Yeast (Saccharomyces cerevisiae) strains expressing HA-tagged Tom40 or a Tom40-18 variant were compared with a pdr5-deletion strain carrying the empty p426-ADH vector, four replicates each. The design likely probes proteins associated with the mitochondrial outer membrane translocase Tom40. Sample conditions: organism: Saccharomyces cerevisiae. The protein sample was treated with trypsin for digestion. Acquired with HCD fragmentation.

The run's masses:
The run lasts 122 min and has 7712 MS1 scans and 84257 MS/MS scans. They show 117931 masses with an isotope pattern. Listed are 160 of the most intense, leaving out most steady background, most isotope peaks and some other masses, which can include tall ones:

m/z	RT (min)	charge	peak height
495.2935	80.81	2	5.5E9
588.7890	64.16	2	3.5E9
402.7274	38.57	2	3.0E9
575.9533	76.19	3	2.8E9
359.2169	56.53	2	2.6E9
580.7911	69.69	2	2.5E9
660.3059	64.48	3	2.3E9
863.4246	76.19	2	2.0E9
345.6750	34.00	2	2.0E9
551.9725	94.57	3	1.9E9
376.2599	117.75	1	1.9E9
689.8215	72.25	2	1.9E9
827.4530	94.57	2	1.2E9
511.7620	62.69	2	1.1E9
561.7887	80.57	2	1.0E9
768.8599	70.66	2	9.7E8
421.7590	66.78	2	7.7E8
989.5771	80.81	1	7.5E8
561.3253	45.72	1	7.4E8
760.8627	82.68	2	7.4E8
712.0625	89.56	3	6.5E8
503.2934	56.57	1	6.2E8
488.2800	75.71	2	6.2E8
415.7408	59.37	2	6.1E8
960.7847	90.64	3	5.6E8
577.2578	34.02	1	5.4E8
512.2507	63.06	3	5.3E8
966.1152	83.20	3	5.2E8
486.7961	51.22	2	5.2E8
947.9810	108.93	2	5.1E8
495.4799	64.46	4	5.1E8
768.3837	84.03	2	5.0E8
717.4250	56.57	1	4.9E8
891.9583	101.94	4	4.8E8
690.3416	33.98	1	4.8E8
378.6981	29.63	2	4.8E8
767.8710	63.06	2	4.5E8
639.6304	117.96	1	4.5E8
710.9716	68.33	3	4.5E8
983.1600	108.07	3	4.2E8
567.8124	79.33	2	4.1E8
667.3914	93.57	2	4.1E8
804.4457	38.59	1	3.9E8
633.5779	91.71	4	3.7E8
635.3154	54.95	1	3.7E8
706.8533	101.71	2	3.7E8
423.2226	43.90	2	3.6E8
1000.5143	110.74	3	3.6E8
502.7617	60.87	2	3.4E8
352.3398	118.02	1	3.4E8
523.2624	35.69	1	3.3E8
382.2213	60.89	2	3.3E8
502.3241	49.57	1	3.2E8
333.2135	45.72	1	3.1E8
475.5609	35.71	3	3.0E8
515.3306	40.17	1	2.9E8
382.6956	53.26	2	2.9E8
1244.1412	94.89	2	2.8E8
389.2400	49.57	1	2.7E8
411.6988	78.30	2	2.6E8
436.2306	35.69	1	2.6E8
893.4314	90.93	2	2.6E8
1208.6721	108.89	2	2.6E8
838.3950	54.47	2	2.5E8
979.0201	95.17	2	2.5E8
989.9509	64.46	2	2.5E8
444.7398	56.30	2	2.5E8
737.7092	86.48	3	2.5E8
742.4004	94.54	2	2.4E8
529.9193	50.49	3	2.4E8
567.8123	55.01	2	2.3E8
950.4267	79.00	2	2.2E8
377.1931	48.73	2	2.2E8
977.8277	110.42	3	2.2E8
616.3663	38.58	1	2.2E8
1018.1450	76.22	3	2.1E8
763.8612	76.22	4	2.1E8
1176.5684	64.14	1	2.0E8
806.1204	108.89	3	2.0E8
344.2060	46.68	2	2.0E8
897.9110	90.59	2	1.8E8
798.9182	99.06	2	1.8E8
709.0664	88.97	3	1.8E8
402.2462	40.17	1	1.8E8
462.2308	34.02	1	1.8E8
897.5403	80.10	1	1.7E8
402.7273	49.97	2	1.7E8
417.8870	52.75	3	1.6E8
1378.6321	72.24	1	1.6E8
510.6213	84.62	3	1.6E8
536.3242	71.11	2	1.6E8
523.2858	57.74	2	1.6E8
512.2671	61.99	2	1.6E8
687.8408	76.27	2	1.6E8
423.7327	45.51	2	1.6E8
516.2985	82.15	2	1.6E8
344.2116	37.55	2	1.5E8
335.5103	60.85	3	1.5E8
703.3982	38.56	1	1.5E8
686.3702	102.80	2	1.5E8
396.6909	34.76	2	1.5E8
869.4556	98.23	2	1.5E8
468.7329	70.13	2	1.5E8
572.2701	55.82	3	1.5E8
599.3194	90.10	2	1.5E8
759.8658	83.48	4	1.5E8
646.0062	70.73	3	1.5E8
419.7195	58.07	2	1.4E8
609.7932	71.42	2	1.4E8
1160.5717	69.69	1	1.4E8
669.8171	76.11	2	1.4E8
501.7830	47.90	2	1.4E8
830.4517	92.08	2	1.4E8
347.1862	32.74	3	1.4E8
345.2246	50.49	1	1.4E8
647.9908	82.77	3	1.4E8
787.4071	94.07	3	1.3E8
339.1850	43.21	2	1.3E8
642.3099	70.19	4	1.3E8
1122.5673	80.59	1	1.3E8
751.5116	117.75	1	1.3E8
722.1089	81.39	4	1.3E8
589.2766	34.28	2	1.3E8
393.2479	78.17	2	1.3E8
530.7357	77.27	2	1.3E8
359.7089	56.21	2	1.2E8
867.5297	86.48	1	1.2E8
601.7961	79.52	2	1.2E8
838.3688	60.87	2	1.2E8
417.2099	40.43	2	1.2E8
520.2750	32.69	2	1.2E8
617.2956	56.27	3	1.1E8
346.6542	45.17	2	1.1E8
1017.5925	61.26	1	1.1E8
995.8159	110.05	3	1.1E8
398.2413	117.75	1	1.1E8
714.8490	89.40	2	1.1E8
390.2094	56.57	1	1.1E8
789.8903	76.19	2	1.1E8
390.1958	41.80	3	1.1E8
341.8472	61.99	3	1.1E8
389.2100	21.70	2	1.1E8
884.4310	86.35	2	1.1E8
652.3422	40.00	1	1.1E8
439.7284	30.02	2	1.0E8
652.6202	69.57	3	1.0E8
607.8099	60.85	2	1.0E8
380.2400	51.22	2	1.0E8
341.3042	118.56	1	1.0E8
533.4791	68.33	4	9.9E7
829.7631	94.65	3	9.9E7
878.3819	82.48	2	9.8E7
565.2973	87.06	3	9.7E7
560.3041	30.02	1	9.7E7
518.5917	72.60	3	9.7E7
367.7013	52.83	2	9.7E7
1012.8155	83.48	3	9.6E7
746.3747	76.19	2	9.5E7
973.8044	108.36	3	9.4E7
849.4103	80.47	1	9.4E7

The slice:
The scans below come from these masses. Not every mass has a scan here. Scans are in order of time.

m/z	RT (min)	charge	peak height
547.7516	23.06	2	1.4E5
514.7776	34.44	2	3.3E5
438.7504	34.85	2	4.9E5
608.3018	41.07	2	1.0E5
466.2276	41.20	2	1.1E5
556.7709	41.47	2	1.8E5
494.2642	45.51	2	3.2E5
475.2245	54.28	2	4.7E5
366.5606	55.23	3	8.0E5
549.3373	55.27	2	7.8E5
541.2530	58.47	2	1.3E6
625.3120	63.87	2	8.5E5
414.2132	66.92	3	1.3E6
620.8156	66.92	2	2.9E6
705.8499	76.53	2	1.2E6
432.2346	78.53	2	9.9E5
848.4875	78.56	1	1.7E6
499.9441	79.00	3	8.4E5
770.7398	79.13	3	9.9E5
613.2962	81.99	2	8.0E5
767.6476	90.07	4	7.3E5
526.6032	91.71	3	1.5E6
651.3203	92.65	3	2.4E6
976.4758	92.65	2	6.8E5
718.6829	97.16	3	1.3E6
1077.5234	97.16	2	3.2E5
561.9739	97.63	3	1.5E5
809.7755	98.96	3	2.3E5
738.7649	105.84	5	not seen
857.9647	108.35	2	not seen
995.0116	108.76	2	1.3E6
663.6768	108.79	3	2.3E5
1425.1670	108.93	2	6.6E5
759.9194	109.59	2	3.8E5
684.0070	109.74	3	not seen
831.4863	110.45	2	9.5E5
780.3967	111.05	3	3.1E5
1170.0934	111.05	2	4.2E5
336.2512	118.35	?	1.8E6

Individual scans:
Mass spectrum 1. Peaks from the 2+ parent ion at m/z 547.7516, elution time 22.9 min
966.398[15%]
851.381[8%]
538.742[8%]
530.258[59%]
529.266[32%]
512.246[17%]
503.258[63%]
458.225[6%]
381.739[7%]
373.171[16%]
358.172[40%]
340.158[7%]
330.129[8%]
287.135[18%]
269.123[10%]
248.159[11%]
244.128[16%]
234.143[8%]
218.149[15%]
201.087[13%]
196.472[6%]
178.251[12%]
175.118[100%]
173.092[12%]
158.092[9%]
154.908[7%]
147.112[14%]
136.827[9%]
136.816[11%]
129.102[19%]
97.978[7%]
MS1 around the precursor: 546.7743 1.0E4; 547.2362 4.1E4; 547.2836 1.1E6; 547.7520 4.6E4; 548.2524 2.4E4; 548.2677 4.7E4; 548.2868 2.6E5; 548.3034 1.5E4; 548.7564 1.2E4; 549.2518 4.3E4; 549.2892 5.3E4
Top candidate: KDSNEADSTK [fairly high, 90%]
What each peak is: y1+ 147.112, y2+ 248.159, y9+ 966.398, b2+ 244.128, y1-H2O+ 129.102, parent-H2O++ 538.742

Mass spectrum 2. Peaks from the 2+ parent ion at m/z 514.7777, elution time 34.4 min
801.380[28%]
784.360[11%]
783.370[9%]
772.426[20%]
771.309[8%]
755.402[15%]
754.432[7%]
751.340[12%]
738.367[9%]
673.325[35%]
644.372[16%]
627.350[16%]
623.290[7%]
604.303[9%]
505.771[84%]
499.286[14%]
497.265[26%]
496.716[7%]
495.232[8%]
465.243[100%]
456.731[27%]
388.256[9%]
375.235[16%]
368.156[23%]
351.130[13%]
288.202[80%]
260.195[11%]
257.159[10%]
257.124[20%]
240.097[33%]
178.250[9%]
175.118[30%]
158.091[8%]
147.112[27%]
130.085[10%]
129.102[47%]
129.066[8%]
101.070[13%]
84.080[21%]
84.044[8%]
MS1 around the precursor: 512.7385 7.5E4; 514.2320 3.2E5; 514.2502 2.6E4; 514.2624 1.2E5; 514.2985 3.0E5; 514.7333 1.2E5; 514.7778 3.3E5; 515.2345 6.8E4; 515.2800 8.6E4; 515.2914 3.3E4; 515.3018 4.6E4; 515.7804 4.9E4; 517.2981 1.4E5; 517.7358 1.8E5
Top candidate: QQQQQQLK [high, 99%]
What each peak is: y1+ 147.112, y2+ 260.195, y3+ 388.256, y5+ 644.372, y6+ 772.426, b2+ 257.124, y1-H2O+ 129.102, y1-NH3+ 130.085, y4-NH3+ 499.286, y5-NH3+ 627.350, y6-NH3+ 755.402, b2-NH3+ 240.097, b3-NH3+ 368.156, b4-H2O+ 495.232, b5-H2O+ 623.290, b6-H2O+ 751.340, a1+ 101.070, parent-H2O++ 505.771, immonium Q-NH3 84.044, immonium K-NH3 84.080

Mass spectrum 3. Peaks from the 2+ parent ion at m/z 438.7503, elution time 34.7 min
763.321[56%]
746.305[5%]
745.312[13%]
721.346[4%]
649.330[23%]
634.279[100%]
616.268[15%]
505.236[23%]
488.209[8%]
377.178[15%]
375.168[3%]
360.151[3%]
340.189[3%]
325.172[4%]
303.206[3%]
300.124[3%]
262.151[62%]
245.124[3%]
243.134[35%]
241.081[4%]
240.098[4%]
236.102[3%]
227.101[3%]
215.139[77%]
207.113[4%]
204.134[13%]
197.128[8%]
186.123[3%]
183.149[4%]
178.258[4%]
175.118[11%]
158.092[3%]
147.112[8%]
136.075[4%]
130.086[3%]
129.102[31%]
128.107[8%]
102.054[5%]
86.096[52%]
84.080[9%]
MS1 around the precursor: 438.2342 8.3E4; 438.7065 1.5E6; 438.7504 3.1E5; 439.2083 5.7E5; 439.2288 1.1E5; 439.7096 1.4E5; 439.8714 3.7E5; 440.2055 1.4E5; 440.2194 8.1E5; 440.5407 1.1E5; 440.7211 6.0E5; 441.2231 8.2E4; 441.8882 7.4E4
Top candidate: KVPYNQK [fairly high, 85%]
What each peak is: y1+ 147.112, y5+ 649.330, y5++ 325.172, y1-H2O+ 129.102, y1-NH3+ 130.086, immonium K-NH3 84.080, immonium Y 136.075

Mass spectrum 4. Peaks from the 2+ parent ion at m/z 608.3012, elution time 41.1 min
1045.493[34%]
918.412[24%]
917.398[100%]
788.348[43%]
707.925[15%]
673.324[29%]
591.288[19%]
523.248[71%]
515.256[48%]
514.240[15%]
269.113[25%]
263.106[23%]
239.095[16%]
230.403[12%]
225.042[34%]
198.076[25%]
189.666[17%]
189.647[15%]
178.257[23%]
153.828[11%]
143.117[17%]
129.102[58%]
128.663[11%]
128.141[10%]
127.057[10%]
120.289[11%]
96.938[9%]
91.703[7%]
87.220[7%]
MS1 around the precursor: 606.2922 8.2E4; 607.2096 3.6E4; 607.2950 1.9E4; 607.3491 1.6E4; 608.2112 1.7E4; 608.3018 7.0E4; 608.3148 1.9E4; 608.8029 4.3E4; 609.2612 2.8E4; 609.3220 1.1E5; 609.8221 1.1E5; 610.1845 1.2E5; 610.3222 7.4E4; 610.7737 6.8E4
Top candidate: GIKEDGTPGGER [fairly high, 90%]
What each peak is: y5+ 515.256, y7+ 673.324, y8+ 788.348, y9+ 917.398, y10+ 1045.493, y10++ 523.248, y10-H2O++ 514.240, a2+ 143.117

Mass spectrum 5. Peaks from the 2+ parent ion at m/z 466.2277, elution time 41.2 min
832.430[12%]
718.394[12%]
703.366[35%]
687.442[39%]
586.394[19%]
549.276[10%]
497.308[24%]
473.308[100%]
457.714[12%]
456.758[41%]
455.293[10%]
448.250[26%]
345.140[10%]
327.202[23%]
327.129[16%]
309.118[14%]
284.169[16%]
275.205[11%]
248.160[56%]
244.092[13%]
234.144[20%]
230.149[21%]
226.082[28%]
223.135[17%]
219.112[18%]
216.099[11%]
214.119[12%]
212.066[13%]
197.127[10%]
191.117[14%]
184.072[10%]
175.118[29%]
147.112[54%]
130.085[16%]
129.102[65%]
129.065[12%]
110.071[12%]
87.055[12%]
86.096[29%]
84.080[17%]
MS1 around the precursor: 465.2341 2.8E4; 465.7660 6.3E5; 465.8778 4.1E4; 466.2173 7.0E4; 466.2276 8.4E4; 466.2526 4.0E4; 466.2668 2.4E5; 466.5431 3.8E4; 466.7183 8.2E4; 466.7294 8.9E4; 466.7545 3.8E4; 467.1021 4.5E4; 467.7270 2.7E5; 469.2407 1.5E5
Top candidate: NNPSIGDSK [fairly high, 90%]
What each peak is: y1+ 147.112, y2+ 234.144, y7+ 703.366, y1-H2O+ 129.102, y1-NH3+ 130.085, b2-NH3+ 212.066, b3-NH3+ 309.118, a1+ 87.055, parent-NH3++ 457.714, immonium K-NH3 84.080, immonium L/I 86.096

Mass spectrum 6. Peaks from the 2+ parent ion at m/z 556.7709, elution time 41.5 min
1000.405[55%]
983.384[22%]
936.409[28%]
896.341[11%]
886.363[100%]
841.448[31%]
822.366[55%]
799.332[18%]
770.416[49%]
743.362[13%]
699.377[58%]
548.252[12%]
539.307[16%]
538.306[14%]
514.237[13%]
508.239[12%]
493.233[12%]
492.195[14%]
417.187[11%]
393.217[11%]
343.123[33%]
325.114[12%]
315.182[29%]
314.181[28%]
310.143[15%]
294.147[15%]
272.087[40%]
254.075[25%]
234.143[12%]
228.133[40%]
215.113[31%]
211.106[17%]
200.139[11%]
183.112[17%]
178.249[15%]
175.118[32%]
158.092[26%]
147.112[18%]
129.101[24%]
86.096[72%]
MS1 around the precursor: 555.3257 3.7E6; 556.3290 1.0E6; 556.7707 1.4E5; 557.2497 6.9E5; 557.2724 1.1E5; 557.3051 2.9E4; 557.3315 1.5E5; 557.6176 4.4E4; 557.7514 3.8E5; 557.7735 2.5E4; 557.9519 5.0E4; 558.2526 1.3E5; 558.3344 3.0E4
Top candidate: [+42.0106]-NDAASAGHISK [low, 50%]
What each peak is: y1+ 147.112, y2+ 234.143, y7+ 699.377, y8+ 770.416, y9+ 841.448, b2+ 272.087, b3+ 343.123, y1-H2O+ 129.101, b2-H2O+ 254.075, b3-H2O+ 325.114, parent-NH3++ 548.252, immonium L/I 86.096

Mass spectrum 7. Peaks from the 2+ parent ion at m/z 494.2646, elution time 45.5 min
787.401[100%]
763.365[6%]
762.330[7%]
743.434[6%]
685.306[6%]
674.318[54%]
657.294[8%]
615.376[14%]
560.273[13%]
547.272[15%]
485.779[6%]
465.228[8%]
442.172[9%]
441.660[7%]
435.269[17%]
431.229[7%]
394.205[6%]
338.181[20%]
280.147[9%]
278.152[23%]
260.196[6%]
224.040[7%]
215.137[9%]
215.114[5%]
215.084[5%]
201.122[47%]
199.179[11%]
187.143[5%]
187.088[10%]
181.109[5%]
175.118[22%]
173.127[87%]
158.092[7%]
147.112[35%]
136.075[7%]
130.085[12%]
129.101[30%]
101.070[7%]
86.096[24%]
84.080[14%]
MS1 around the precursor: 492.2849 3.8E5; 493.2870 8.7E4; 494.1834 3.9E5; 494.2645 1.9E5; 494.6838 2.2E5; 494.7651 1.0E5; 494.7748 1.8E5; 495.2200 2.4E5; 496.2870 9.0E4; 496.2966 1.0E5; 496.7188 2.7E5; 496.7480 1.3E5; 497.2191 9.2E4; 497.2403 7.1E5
Top candidate: TVINEQQR [high, 99%]
What each peak is: y1+ 175.118, y3+ 431.229, y4+ 560.273, y5+ 674.318, y6+ 787.401, y6++ 394.205, b2+ 201.122, y1-NH3+ 158.092, y5-NH3+ 657.294, a2+ 173.127, immonium L/I 86.096, immonium Q 101.070

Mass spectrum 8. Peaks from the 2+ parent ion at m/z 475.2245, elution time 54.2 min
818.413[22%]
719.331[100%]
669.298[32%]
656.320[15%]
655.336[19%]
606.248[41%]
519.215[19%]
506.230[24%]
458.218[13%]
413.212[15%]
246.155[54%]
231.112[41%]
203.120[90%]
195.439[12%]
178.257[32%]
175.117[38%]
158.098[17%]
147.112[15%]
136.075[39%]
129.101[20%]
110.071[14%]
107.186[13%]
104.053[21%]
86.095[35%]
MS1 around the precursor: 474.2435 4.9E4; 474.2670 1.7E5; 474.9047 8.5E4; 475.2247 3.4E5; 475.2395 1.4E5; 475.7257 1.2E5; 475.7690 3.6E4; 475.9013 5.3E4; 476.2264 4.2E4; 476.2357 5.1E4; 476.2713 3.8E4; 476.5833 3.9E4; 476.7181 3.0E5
Top candidate: MVLSNDDR [high, 99%]
What each peak is: y1+ 175.117, y4+ 519.215, y5+ 606.248, y6+ 719.331, y7+ 818.413, b2+ 231.112, a2+ 203.120, immonium L/I 86.095, immonium M 104.053

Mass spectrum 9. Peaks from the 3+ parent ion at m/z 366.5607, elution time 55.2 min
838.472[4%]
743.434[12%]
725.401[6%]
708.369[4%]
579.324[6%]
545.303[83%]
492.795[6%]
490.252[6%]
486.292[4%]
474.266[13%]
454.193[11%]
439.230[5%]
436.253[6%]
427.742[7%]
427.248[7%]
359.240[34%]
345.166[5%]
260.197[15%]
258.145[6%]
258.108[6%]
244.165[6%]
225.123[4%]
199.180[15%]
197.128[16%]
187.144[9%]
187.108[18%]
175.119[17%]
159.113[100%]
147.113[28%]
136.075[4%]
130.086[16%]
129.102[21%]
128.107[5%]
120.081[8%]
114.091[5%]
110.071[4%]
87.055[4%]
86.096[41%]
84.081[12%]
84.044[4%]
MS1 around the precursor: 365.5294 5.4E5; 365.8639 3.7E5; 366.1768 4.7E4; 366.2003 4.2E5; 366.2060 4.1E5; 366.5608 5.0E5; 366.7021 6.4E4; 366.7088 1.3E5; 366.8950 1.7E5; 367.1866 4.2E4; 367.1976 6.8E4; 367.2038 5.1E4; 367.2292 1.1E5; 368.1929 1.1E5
Top candidate: LLQTRPLEK [high, 99%]
What each peak is: y1+ 147.113, y4+ 486.292, y6+ 743.434, y7++ 436.253, y8++ 492.795, y1-H2O+ 129.102, y1-NH3+ 130.086, y2-H2O+ 258.145, y7-H2O++ 427.248, y7-NH3++ 427.742, a2+ 199.180, immonium E-H2O 84.044, immonium K-NH3 84.081, immonium L/I 86.096

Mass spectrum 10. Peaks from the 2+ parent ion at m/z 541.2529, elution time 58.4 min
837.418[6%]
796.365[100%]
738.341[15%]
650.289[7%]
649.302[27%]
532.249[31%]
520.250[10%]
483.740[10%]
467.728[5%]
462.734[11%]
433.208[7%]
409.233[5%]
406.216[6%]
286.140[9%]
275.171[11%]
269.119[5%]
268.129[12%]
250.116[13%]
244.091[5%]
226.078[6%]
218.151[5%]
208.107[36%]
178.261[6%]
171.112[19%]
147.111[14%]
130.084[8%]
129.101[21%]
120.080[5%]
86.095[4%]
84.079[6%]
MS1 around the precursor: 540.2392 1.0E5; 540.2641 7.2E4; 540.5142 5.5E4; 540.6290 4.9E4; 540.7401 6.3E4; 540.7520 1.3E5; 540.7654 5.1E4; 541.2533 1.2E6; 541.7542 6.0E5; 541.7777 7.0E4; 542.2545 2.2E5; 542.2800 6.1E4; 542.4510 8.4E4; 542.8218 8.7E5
Top candidate: [+42.0106]-DKFENMGAK [fairly high, 90%]
What each peak is: y1+ 147.111, y2+ 218.151, y3+ 275.171, y4+ 406.216, y5+ 520.250, y6+ 649.302, y7+ 796.365, y8++ 462.734, b2+ 286.140, b3+ 433.208, y1-H2O+ 129.101, y1-NH3+ 130.084, b2-H2O+ 268.129, parent-H2O++ 532.249, EN internal 244.091, immonium K-NH3 84.079, immonium F 120.080

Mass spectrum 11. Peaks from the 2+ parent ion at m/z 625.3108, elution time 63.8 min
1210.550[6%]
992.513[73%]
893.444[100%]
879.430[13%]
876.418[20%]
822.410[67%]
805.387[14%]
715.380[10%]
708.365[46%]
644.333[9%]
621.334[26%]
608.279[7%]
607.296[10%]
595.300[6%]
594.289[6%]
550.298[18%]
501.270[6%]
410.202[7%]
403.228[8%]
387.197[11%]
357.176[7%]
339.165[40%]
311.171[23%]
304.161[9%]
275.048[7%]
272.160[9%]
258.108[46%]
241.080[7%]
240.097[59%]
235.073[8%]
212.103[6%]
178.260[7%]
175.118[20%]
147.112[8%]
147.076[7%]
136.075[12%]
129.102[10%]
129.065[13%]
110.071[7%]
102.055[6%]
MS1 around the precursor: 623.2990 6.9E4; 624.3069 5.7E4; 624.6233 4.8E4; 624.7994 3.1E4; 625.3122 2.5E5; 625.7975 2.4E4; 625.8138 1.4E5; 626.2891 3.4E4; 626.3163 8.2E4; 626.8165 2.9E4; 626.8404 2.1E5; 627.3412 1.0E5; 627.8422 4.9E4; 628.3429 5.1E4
Top candidate: EQVANSAFVER [high, 99%]
What each peak is: y1+ 175.118, y2+ 304.161, y3+ 403.228, y4+ 550.298, y5+ 621.334, y5++ 311.171, y6+ 708.365, y7+ 822.410, y8+ 893.444, y9+ 992.513, b2+ 258.108, b3+ 357.176, y7-NH3+ 805.387, y8-NH3+ 876.418, b2-H2O+ 240.097, b2-NH3+ 241.080, b3-H2O+ 339.165, b4-H2O+ 410.202, a1+ 102.055

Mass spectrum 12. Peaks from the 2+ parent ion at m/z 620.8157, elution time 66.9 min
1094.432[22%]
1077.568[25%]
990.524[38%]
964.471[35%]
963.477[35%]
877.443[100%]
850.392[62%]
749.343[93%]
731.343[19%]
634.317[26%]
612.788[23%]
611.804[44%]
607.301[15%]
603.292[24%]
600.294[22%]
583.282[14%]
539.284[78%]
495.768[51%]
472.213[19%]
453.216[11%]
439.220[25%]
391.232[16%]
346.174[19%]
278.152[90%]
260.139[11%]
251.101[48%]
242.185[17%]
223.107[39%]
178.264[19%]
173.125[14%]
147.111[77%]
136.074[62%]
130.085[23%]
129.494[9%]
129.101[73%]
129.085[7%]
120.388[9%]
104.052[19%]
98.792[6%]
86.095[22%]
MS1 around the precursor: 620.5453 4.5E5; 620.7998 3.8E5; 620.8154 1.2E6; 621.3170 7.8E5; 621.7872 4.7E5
Top candidate: YSLKDNEIMK [high, 99%]
What each peak is: y1+ 147.111, y2+ 278.152, y3+ 391.232, y5+ 634.317, y6+ 749.343, y7+ 877.443, y7++ 439.220, y8+ 990.524, y8++ 495.768, y9+ 1077.568, y9++ 539.284, b2+ 251.101, b5+ 607.301, b7+ 850.392, b8+ 963.477, y1-H2O+ 129.101, y1-NH3+ 130.085, y2-H2O+ 260.139, y6-H2O+ 731.343, b3-H2O+ 346.174, a2+ 223.107, parent-H2O++ 611.804, LK internal 242.185, immonium L/I 86.095, immonium M 104.052, immonium Y 136.074

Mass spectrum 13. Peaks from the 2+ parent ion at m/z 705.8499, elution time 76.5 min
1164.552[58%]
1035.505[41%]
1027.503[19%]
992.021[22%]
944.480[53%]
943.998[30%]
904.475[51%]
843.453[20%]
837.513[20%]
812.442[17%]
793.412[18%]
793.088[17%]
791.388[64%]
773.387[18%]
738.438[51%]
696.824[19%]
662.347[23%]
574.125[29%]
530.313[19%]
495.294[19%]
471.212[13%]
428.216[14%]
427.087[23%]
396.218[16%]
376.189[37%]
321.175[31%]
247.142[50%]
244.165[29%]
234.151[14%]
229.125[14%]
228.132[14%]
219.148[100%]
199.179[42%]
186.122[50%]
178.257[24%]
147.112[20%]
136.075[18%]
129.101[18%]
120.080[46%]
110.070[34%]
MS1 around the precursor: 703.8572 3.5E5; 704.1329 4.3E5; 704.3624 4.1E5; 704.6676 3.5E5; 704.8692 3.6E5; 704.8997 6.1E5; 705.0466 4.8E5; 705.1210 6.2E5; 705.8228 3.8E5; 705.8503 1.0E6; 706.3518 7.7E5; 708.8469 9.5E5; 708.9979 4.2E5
Top candidate: FVEMIENQVSSK [high, 99%]
What each peak is: y1+ 147.112, y3+ 321.175, y6+ 662.347, y7+ 791.388, y8+ 904.475, y9+ 1035.505, y10+ 1164.552, b2+ 247.142, b3+ 376.189, y1-H2O+ 129.101, y7-H2O+ 773.387, a2+ 219.148, QV internal 228.132, immonium F 120.080

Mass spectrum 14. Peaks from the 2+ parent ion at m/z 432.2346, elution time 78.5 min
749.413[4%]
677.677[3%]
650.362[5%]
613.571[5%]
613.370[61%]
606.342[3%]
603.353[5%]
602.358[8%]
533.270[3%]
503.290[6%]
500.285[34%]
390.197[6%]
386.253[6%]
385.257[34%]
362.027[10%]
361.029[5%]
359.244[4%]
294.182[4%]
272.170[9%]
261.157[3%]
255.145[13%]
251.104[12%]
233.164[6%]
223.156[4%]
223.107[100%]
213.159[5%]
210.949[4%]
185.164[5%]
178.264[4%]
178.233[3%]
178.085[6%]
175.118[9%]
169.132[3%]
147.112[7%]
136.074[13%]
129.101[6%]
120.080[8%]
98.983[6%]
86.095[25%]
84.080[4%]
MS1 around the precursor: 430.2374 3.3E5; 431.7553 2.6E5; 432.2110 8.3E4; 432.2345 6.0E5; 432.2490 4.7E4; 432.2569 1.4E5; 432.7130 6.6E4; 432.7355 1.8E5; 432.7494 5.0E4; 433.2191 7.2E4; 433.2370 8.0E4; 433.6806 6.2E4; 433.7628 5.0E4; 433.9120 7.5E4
Top candidate: SYLDLPR [high, 99%]
What each peak is: y1+ 175.118, y2+ 272.170, y3+ 385.257, y4+ 500.285, y5+ 613.370, b2+ 251.104, y2-NH3+ 255.145, a2+ 223.107, immonium L/I 86.095, immonium Y 136.074

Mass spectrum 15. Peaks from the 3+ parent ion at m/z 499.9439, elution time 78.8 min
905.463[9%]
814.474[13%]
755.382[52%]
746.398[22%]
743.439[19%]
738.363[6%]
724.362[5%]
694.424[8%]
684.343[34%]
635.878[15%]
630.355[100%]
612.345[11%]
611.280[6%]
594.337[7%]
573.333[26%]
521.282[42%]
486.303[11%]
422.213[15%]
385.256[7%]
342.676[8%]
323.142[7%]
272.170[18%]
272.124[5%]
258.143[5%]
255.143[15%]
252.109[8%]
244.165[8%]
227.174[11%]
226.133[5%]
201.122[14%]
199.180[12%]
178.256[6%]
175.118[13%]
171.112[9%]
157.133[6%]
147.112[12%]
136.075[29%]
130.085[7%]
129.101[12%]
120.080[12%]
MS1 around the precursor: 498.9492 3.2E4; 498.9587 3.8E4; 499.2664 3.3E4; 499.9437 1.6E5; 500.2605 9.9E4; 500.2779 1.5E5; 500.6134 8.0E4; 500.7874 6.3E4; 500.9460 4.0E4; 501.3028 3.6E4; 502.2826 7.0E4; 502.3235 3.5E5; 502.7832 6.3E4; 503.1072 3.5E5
Top candidate: HNAVVYAIGSTIPR [high, 99%]
What each peak is: y1+ 175.118, y2+ 272.170, y3+ 385.256, y4+ 486.303, y5+ 573.333, y6+ 630.355, y7+ 743.439, y8+ 814.474, b2+ 252.109, b3+ 323.142, b4+ 422.213, b5+ 521.282, b6+ 684.343, b6++ 342.676, b7+ 755.382, y2-NH3+ 255.143, y6-H2O+ 612.345, AV internal 171.112, IGS internal 258.143, immonium Y 136.075

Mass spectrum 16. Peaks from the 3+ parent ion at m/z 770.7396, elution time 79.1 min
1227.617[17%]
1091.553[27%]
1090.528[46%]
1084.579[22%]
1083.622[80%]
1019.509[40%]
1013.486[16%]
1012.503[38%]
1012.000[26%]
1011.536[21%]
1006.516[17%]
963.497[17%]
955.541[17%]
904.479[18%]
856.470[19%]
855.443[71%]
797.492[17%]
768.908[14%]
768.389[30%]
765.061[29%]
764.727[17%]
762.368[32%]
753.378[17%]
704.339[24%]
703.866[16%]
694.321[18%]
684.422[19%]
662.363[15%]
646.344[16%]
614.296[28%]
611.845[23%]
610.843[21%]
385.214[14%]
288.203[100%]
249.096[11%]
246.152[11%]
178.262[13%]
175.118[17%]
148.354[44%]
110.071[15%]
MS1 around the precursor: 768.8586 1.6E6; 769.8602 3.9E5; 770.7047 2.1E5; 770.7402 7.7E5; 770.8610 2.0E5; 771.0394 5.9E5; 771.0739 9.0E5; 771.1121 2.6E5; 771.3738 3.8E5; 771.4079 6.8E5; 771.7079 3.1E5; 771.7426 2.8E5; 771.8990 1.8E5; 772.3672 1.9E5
Top candidate: RIDTVVISAQHADEISTADLR [high, 99%]
What each peak is: y1+ 175.118, y2+ 288.203, y8+ 904.479, y9+ 1019.509, y10+ 1090.528, y11+ 1227.617, y11++ 614.296, y18++ 963.497, b3+ 385.214, b7+ 797.492, b9+ 955.541, b10+ 1083.622, b11++ 610.843, b13++ 703.866, b14++ 768.389, b19++ 1012.000, y19-NH3++ 1012.503, parent-H2O+++ 764.727, parent-NH3+++ 765.061, immonium H 110.071

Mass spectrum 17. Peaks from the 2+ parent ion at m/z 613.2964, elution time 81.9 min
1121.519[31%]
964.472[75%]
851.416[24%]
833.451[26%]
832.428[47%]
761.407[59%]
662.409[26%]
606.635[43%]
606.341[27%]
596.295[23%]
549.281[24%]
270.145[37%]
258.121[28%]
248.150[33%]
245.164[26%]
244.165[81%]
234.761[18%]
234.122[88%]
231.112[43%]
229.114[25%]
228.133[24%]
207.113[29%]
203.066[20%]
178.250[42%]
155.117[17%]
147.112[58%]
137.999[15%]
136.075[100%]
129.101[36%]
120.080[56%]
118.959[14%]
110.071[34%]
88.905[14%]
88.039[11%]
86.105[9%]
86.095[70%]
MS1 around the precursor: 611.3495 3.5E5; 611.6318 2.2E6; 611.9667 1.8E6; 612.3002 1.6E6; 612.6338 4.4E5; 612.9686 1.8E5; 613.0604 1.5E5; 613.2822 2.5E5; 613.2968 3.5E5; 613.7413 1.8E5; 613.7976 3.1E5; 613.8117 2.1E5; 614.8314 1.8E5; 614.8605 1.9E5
Top candidate: no confident match

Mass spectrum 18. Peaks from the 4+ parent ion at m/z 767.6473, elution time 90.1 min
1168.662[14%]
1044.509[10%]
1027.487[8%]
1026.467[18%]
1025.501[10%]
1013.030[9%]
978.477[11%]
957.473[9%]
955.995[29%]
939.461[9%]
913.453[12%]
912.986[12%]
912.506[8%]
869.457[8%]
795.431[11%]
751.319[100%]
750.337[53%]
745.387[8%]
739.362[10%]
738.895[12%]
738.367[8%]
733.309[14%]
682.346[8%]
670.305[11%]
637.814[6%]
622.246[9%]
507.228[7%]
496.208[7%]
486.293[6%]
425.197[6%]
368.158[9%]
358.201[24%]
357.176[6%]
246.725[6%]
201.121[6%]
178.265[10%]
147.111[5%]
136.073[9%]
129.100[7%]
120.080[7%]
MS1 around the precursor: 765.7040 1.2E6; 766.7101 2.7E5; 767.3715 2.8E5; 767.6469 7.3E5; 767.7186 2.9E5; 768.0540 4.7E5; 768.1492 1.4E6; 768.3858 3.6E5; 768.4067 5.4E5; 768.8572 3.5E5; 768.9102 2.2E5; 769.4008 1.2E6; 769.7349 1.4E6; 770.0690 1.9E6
Top candidate: KNNPDTLSSSLSSFILSNHEEPAIKPNK [fairly high, 90%]
What each peak is: y1+ 147.111, y3+ 358.201, y4+ 486.293, y12++ 682.346, y13++ 738.895, y14++ 795.431, y17++ 955.995, b6+ 670.305, b9+ 957.473, b10+ 1044.509, y1-H2O+ 129.100, b9-H2O+ 939.461, b10-H2O+ 1026.467, b10-NH3+ 1027.487, immonium F 120.080

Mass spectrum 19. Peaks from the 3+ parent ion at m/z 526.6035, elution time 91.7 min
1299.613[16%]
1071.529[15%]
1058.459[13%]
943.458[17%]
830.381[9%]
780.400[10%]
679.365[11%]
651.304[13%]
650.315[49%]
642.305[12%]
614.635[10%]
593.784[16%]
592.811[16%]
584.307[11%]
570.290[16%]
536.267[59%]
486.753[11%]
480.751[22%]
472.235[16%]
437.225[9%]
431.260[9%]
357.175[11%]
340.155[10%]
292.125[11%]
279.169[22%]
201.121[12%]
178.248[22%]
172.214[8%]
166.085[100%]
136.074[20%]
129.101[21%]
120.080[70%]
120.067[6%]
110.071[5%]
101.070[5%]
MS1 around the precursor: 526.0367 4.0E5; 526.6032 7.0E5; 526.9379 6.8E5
Top candidate: LKDNHATYQLDLF [high, 99%]
What each peak is: y1+ 166.085, y2+ 279.169, b6+ 679.365, b7+ 780.400, b8+ 943.458, b8++ 472.235, b9+ 1071.529, b9++ 536.267, b10++ 592.811, b11+ 1299.613, b11++ 650.315, QLD internal 357.175, immonium Q 101.070, immonium H 110.071, immonium F 120.080, immonium Y 136.074

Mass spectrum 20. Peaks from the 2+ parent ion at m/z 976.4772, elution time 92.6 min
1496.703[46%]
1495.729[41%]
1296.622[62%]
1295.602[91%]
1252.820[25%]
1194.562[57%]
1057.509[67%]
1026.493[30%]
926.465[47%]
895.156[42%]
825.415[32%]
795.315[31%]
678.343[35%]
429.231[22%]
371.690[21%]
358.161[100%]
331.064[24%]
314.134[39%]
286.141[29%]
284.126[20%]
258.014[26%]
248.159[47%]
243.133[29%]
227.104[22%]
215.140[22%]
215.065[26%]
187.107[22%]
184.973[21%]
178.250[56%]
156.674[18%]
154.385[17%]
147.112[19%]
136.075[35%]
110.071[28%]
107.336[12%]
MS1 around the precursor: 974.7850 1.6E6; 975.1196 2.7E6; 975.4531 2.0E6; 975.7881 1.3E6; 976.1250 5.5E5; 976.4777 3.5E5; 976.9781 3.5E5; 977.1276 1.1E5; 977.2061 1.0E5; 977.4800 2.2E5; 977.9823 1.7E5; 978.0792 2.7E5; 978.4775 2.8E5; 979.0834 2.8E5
Top candidate: LEDVSITHMTFGPEFTK [high, 99%]
What each peak is: y1+ 147.112, y2+ 248.159, y6+ 678.343, y7+ 825.415, y8+ 926.465, y9+ 1057.509, y10+ 1194.562, y11+ 1295.602, y13+ 1495.729, b2+ 243.133, b3+ 358.161, b9+ 1026.493, a2+ 215.140, VS internal 187.107, PE internal 227.104, GPE internal 284.126, immonium H 110.071

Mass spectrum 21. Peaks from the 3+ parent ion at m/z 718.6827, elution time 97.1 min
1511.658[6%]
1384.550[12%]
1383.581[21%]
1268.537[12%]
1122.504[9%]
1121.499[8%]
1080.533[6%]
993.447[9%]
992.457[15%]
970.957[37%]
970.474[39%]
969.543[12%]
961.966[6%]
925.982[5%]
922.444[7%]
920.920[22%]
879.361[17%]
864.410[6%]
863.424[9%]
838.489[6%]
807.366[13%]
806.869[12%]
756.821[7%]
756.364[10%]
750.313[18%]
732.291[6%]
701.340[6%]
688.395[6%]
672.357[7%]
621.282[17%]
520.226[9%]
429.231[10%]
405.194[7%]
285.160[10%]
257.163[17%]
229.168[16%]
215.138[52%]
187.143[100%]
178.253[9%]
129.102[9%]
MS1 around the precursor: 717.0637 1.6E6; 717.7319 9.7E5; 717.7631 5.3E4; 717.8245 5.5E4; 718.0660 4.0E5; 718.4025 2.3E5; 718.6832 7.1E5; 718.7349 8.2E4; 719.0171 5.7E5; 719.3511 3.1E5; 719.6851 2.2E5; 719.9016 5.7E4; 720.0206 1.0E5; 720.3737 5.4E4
Top candidate: TLVDITKDFELEETDEEK [high, 99%]
What each peak is: y3+ 405.194, y4+ 520.226, y5+ 621.282, y6+ 750.313, y7+ 879.361, y8+ 992.457, y9+ 1121.499, y10+ 1268.537, y11+ 1383.581, y12+ 1511.658, y13++ 806.869, y15++ 920.920, b2+ 215.138, b4+ 429.231, y1-H2O+ 129.102, y6-H2O+ 732.291, a2+ 187.143, y13++ M+1 807.366, y9+ M+1 1122.504

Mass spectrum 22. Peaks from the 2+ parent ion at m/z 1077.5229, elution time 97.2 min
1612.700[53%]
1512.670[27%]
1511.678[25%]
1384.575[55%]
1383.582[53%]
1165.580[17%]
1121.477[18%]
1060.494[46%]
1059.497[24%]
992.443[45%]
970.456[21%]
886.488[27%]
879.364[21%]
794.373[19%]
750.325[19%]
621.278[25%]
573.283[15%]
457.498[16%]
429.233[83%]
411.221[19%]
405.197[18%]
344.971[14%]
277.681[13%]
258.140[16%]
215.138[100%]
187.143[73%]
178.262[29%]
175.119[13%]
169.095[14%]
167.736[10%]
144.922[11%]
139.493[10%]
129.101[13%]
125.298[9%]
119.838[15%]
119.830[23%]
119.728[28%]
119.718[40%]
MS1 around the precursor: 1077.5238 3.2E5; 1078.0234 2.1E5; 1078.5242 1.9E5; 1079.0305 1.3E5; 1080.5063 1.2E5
Same neutral mass as scan 21, at another charge and at about the same time. The peaks in common include scan 21's y3+, y5+, y6+, y7+, y8+, y9+, y11+ and y12+.
Top candidate: TLVDITKDFELEETDEEK [high, 99%]
What each peak is: y3+ 405.197, y5+ 621.278, y6+ 750.325, y7+ 879.364, y8+ 992.443, y9+ 1121.477, y11+ 1383.582, y12+ 1511.678, y13+ 1612.700, y16++ 970.456, b2+ 215.138, b4+ 429.233, b8+ 886.488, y1-H2O+ 129.101, y2-H2O+ 258.140, b4-H2O+ 411.221, b10-NH3++ 573.283, a2+ 187.143, y11+ M+1 1384.575, y12+ M+1 1512.670

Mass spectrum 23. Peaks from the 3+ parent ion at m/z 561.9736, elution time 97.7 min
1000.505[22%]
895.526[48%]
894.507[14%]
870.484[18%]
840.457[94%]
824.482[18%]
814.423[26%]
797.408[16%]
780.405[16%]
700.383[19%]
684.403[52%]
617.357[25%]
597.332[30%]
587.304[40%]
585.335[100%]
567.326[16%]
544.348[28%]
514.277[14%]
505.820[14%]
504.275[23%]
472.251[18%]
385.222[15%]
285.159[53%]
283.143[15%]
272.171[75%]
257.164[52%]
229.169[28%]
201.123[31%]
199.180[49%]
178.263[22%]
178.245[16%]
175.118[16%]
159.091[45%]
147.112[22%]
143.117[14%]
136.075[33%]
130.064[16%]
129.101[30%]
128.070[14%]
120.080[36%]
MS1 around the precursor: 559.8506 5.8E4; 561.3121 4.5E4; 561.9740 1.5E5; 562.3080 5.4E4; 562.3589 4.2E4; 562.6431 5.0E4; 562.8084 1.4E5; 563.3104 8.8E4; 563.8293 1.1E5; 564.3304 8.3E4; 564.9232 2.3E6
Top candidate: KESEILNWVLSHTK [high, 99%]
What each peak is: y1+ 147.112, y3+ 385.222, y4+ 472.251, y5+ 585.335, y6+ 684.403, y7+ 870.484, b5+ 587.304, b6+ 700.383, b7+ 814.423, b8+ 1000.505, y1-H2O+ 129.101, y5-H2O+ 567.326, y10-NH3++ 597.332, b7-NH3+ 797.408, immonium W 159.091

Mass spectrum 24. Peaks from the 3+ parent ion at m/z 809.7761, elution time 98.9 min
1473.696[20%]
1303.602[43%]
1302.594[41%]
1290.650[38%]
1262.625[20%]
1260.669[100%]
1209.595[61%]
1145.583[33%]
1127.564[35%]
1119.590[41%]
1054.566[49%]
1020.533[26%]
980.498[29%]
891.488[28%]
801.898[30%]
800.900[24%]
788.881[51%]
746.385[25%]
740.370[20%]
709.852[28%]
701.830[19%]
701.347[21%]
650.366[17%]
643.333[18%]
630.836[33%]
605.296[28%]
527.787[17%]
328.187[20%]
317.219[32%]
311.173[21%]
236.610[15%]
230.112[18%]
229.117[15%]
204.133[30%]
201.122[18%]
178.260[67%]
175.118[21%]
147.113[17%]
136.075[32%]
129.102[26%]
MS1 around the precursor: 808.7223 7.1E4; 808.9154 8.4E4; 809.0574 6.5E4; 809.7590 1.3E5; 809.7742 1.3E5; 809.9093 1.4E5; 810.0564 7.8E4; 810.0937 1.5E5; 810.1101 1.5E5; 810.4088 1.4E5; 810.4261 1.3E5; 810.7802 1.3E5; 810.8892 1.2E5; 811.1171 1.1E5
Top candidate: LSHQAILQYIPESGLSTLEISK [fairly high, 90%]
What each peak is: y1+ 147.113, y12+ 1260.669, y12++ 630.836, b2+ 201.122, b6+ 650.366, b9+ 1054.566, b9++ 527.787, y1-H2O+ 129.102, immonium Y 136.075

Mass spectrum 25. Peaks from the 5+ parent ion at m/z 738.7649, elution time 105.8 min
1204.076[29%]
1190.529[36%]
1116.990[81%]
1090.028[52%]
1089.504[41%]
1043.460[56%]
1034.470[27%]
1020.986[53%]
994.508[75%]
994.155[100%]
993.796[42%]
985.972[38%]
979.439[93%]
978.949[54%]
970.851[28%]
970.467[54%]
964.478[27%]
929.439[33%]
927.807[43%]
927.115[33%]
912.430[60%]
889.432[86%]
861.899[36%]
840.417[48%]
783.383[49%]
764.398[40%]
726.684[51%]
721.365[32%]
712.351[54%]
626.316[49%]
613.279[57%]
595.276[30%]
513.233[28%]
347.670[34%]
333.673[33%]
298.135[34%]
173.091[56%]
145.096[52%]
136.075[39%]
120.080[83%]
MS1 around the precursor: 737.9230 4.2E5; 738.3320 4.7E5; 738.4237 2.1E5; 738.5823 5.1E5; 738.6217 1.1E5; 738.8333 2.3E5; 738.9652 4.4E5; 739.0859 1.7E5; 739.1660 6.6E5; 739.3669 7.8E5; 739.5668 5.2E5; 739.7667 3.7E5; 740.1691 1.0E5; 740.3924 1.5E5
Top candidate: HLNM[+15.9949]TVAELFLDIHAIYEEQQGSRNSKPNYR [low, 60%]
What each peak is: y6+ 764.398, b5+ 613.279, b6+ 712.351, b7+ 783.383, b8+ 912.430, b5-H2O+ 595.276, b5-H2O++ 298.135, b6-H2O++ 347.670, immonium F 120.080, immonium Y 136.075

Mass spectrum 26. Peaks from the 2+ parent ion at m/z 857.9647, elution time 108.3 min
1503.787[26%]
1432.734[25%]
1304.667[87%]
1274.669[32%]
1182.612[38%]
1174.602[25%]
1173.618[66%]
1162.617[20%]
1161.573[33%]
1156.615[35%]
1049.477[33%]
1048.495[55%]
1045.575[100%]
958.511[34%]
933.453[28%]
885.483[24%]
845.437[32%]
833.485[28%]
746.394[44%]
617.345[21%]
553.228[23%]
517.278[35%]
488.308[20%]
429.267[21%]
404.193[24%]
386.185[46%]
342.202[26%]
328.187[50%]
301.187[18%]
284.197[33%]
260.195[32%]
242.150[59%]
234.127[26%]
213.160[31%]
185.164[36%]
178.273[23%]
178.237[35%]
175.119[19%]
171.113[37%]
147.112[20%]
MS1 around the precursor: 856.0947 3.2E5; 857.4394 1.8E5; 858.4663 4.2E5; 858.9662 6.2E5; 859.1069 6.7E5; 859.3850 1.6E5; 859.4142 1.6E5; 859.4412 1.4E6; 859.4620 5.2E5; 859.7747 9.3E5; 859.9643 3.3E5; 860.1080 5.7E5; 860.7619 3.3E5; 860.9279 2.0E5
Top candidate: VIDLLLDIENSSLDR [high, 99%]
What each peak is: y1+ 175.119, y8+ 933.453, y9+ 1048.495, y10+ 1161.573, y11+ 1274.669, b2+ 213.160, b3+ 328.187, a2+ 185.164, IDL internal 342.202

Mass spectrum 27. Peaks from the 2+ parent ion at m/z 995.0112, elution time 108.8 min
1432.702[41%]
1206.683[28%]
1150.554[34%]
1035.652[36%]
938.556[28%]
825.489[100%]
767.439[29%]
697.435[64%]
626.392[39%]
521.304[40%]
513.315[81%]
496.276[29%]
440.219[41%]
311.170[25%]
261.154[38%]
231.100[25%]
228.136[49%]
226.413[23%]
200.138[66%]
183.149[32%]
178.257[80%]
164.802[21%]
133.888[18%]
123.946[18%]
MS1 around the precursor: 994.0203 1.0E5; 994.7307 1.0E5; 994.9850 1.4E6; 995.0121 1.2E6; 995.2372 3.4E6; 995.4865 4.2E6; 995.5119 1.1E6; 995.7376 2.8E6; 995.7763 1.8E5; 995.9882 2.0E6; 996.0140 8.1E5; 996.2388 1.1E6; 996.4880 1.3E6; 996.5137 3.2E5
Top candidate: NITEVGTM[+15.9949]NVFFVFLNK [fairly high, 90%]
What each peak is: y2+ 261.154, y4+ 521.304, y6+ 767.439, y12+ 1432.702, b2+ 228.136, b3-H2O+ 311.170, b4-H2O+ 440.219, a2+ 200.138

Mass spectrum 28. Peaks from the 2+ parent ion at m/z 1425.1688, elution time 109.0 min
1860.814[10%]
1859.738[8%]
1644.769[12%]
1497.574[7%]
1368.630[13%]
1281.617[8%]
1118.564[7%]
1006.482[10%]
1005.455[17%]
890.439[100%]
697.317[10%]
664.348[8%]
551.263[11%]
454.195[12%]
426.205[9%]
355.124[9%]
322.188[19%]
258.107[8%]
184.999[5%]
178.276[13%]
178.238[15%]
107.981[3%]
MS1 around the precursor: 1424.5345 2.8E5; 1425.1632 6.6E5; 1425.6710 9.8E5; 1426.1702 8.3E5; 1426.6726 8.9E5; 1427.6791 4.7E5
Top candidate: QENVSGVYLSQFESYIDPEINDFR [fairly high, 90%]
What each peak is: y2+ 322.188, y4+ 551.263, y5+ 664.348, y7+ 890.439, y8+ 1005.455, y9+ 1118.564, y10+ 1281.617, y11+ 1368.630, y13+ 1644.769, b2+ 258.107, b3-NH3+ 355.124, b4-NH3+ 454.195, b7-NH3+ 697.317

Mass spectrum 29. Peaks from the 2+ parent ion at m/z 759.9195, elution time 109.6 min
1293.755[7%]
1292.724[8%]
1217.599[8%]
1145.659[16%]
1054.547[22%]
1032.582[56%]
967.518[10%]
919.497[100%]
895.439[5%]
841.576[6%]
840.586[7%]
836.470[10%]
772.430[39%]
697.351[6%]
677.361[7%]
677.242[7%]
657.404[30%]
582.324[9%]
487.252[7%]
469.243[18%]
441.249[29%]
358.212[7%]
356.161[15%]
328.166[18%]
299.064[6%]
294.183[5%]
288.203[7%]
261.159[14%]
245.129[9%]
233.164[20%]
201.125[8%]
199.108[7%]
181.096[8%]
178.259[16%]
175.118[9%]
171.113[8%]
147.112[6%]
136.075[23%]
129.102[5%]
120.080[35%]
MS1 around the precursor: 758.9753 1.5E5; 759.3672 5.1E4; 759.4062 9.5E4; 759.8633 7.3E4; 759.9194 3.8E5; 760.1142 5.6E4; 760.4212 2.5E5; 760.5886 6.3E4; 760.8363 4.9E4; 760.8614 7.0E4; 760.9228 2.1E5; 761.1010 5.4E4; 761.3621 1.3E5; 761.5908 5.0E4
Top candidate: EPFLLFDANAILR [high, 99%]
What each peak is: y1+ 175.118, y2+ 288.203, y6+ 657.404, y7+ 772.430, y8+ 919.497, y9+ 1032.582, y10+ 1145.659, y11+ 1292.724, b4+ 487.252, b3-H2O+ 356.161, b4-H2O+ 469.243, b5-H2O+ 582.324, a2+ 199.108, FL-CO internal 233.164, PF internal 245.129, FL internal 261.159, PFL internal 358.212, immonium F 120.080

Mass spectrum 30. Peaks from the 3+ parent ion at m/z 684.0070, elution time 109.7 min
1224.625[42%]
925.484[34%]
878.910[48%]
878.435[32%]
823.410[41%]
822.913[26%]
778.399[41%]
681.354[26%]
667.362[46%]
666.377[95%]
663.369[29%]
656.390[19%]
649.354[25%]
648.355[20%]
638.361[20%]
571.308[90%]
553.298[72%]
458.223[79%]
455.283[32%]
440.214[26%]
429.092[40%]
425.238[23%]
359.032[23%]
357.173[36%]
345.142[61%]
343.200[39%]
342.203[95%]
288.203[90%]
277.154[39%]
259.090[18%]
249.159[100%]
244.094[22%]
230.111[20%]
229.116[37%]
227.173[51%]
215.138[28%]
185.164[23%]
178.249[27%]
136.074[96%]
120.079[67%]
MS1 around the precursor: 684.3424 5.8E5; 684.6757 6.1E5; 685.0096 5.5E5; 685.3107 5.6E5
Top candidate: YLEPWHADIFDFIDIR [high, 99%]
What each peak is: y2+ 288.203, y5+ 663.369, y6+ 778.399, y7+ 925.484, y10+ 1224.625, y11++ 681.354, y13++ 822.913, b2+ 277.154, y14-H2O++ 878.435, y14-NH3++ 878.910, b7-H2O++ 440.214, a2+ 249.159, IDI internal 342.203, immonium F 120.079, immonium Y 136.074, y13++ M+1 823.410

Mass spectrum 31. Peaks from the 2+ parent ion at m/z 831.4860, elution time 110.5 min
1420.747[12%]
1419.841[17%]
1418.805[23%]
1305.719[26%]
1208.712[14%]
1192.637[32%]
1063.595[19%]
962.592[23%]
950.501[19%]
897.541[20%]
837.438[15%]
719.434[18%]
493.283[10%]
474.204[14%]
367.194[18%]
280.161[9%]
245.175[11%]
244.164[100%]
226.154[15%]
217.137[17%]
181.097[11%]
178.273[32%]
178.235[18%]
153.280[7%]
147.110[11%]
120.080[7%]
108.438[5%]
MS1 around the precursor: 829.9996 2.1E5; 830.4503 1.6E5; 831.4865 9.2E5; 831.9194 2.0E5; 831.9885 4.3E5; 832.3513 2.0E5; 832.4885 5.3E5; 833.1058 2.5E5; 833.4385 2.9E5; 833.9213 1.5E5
Top candidate: LMNDILHLIEILPK [high, 99%]
What each peak is: y1+ 147.110, y2+ 244.164, y8+ 962.592, b4+ 474.204, b7+ 837.438, b8+ 950.501, b9+ 1063.595, b10+ 1192.637, b11+ 1305.719, b12+ 1418.805, y2-H2O+ 226.154, a2+ 217.137

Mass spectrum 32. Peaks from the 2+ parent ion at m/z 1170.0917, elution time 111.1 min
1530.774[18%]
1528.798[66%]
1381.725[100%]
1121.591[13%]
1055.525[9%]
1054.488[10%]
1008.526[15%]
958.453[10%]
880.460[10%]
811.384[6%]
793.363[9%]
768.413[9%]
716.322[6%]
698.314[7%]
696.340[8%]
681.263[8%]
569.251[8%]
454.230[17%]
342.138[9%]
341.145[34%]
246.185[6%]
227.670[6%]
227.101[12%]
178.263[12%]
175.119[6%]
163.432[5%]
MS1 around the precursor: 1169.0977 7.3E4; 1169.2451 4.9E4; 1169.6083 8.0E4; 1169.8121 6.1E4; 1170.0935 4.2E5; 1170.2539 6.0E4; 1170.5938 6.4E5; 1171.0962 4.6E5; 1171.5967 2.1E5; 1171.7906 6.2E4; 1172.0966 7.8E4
Top candidate: ELDPENIFPYIQLAC[+71.0371]LAYR [fairly high, 90%]
What each peak is: y1+ 175.119, y5+ 696.340, y7+ 880.460, y8+ 1008.526, y11+ 1381.725, y12+ 1528.798, b7+ 811.384, b8+ 958.453, b6-NH3+ 681.263, b7-H2O+ 793.363, PE internal 227.101, PEN internal 341.145, PENI internal 454.230

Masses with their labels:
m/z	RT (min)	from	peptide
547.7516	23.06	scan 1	KDSNEADSTK
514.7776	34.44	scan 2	QQQQQQLK
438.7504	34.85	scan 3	KVPYNQK
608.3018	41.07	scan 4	GIKEDGTPGGER
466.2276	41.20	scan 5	NNPSIGDSK
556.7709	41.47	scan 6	[+42.0106]-NDAASAGHISK (only a guess)
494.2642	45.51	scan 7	TVINEQQR
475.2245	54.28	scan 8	MVLSNDDR
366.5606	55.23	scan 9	LLQTRPLEK
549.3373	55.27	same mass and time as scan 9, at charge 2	LLQTRPLEK
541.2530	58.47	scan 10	[+42.0106]-DKFENMGAK
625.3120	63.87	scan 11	EQVANSAFVER
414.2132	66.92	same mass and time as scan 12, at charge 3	YSLKDNEIMK
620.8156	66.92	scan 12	YSLKDNEIMK
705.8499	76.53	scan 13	FVEMIENQVSSK
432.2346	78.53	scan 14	SYLDLPR
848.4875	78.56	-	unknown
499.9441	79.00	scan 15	HNAVVYAIGSTIPR
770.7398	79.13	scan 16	RIDTVVISAQHADEISTADLR
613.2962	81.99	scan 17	unknown
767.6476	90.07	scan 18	KNNPDTLSSSLSSFILSNHEEPAIKPNK
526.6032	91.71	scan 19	LKDNHATYQLDLF
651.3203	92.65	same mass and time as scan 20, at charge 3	LEDVSITHMTFGPEFTK
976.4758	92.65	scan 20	LEDVSITHMTFGPEFTK
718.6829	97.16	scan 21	TLVDITKDFELEETDEEK
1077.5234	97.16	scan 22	TLVDITKDFELEETDEEK
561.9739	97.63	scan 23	KESEILNWVLSHTK
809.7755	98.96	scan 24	LSHQAILQYIPESGLSTLEISK
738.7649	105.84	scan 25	HLNM[+15.9949]TVAELFLDIHAIYEEQQGSRNSKPNYR (uncertain)
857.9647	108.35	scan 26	VIDLLLDIENSSLDR
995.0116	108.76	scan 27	NITEVGTM[+15.9949]NVFFVFLNK
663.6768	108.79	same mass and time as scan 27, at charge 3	NITEVGTM[+15.9949]NVFFVFLNK
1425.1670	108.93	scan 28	QENVSGVYLSQFESYIDPEINDFR
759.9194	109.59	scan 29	EPFLLFDANAILR
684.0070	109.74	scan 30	YLEPWHADIFDFIDIR
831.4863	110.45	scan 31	LMNDILHLIEILPK
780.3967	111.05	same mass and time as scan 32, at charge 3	ELDPENIFPYIQLAC[+71.0371]LAYR
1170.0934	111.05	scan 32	ELDPENIFPYIQLAC[+71.0371]LAYR
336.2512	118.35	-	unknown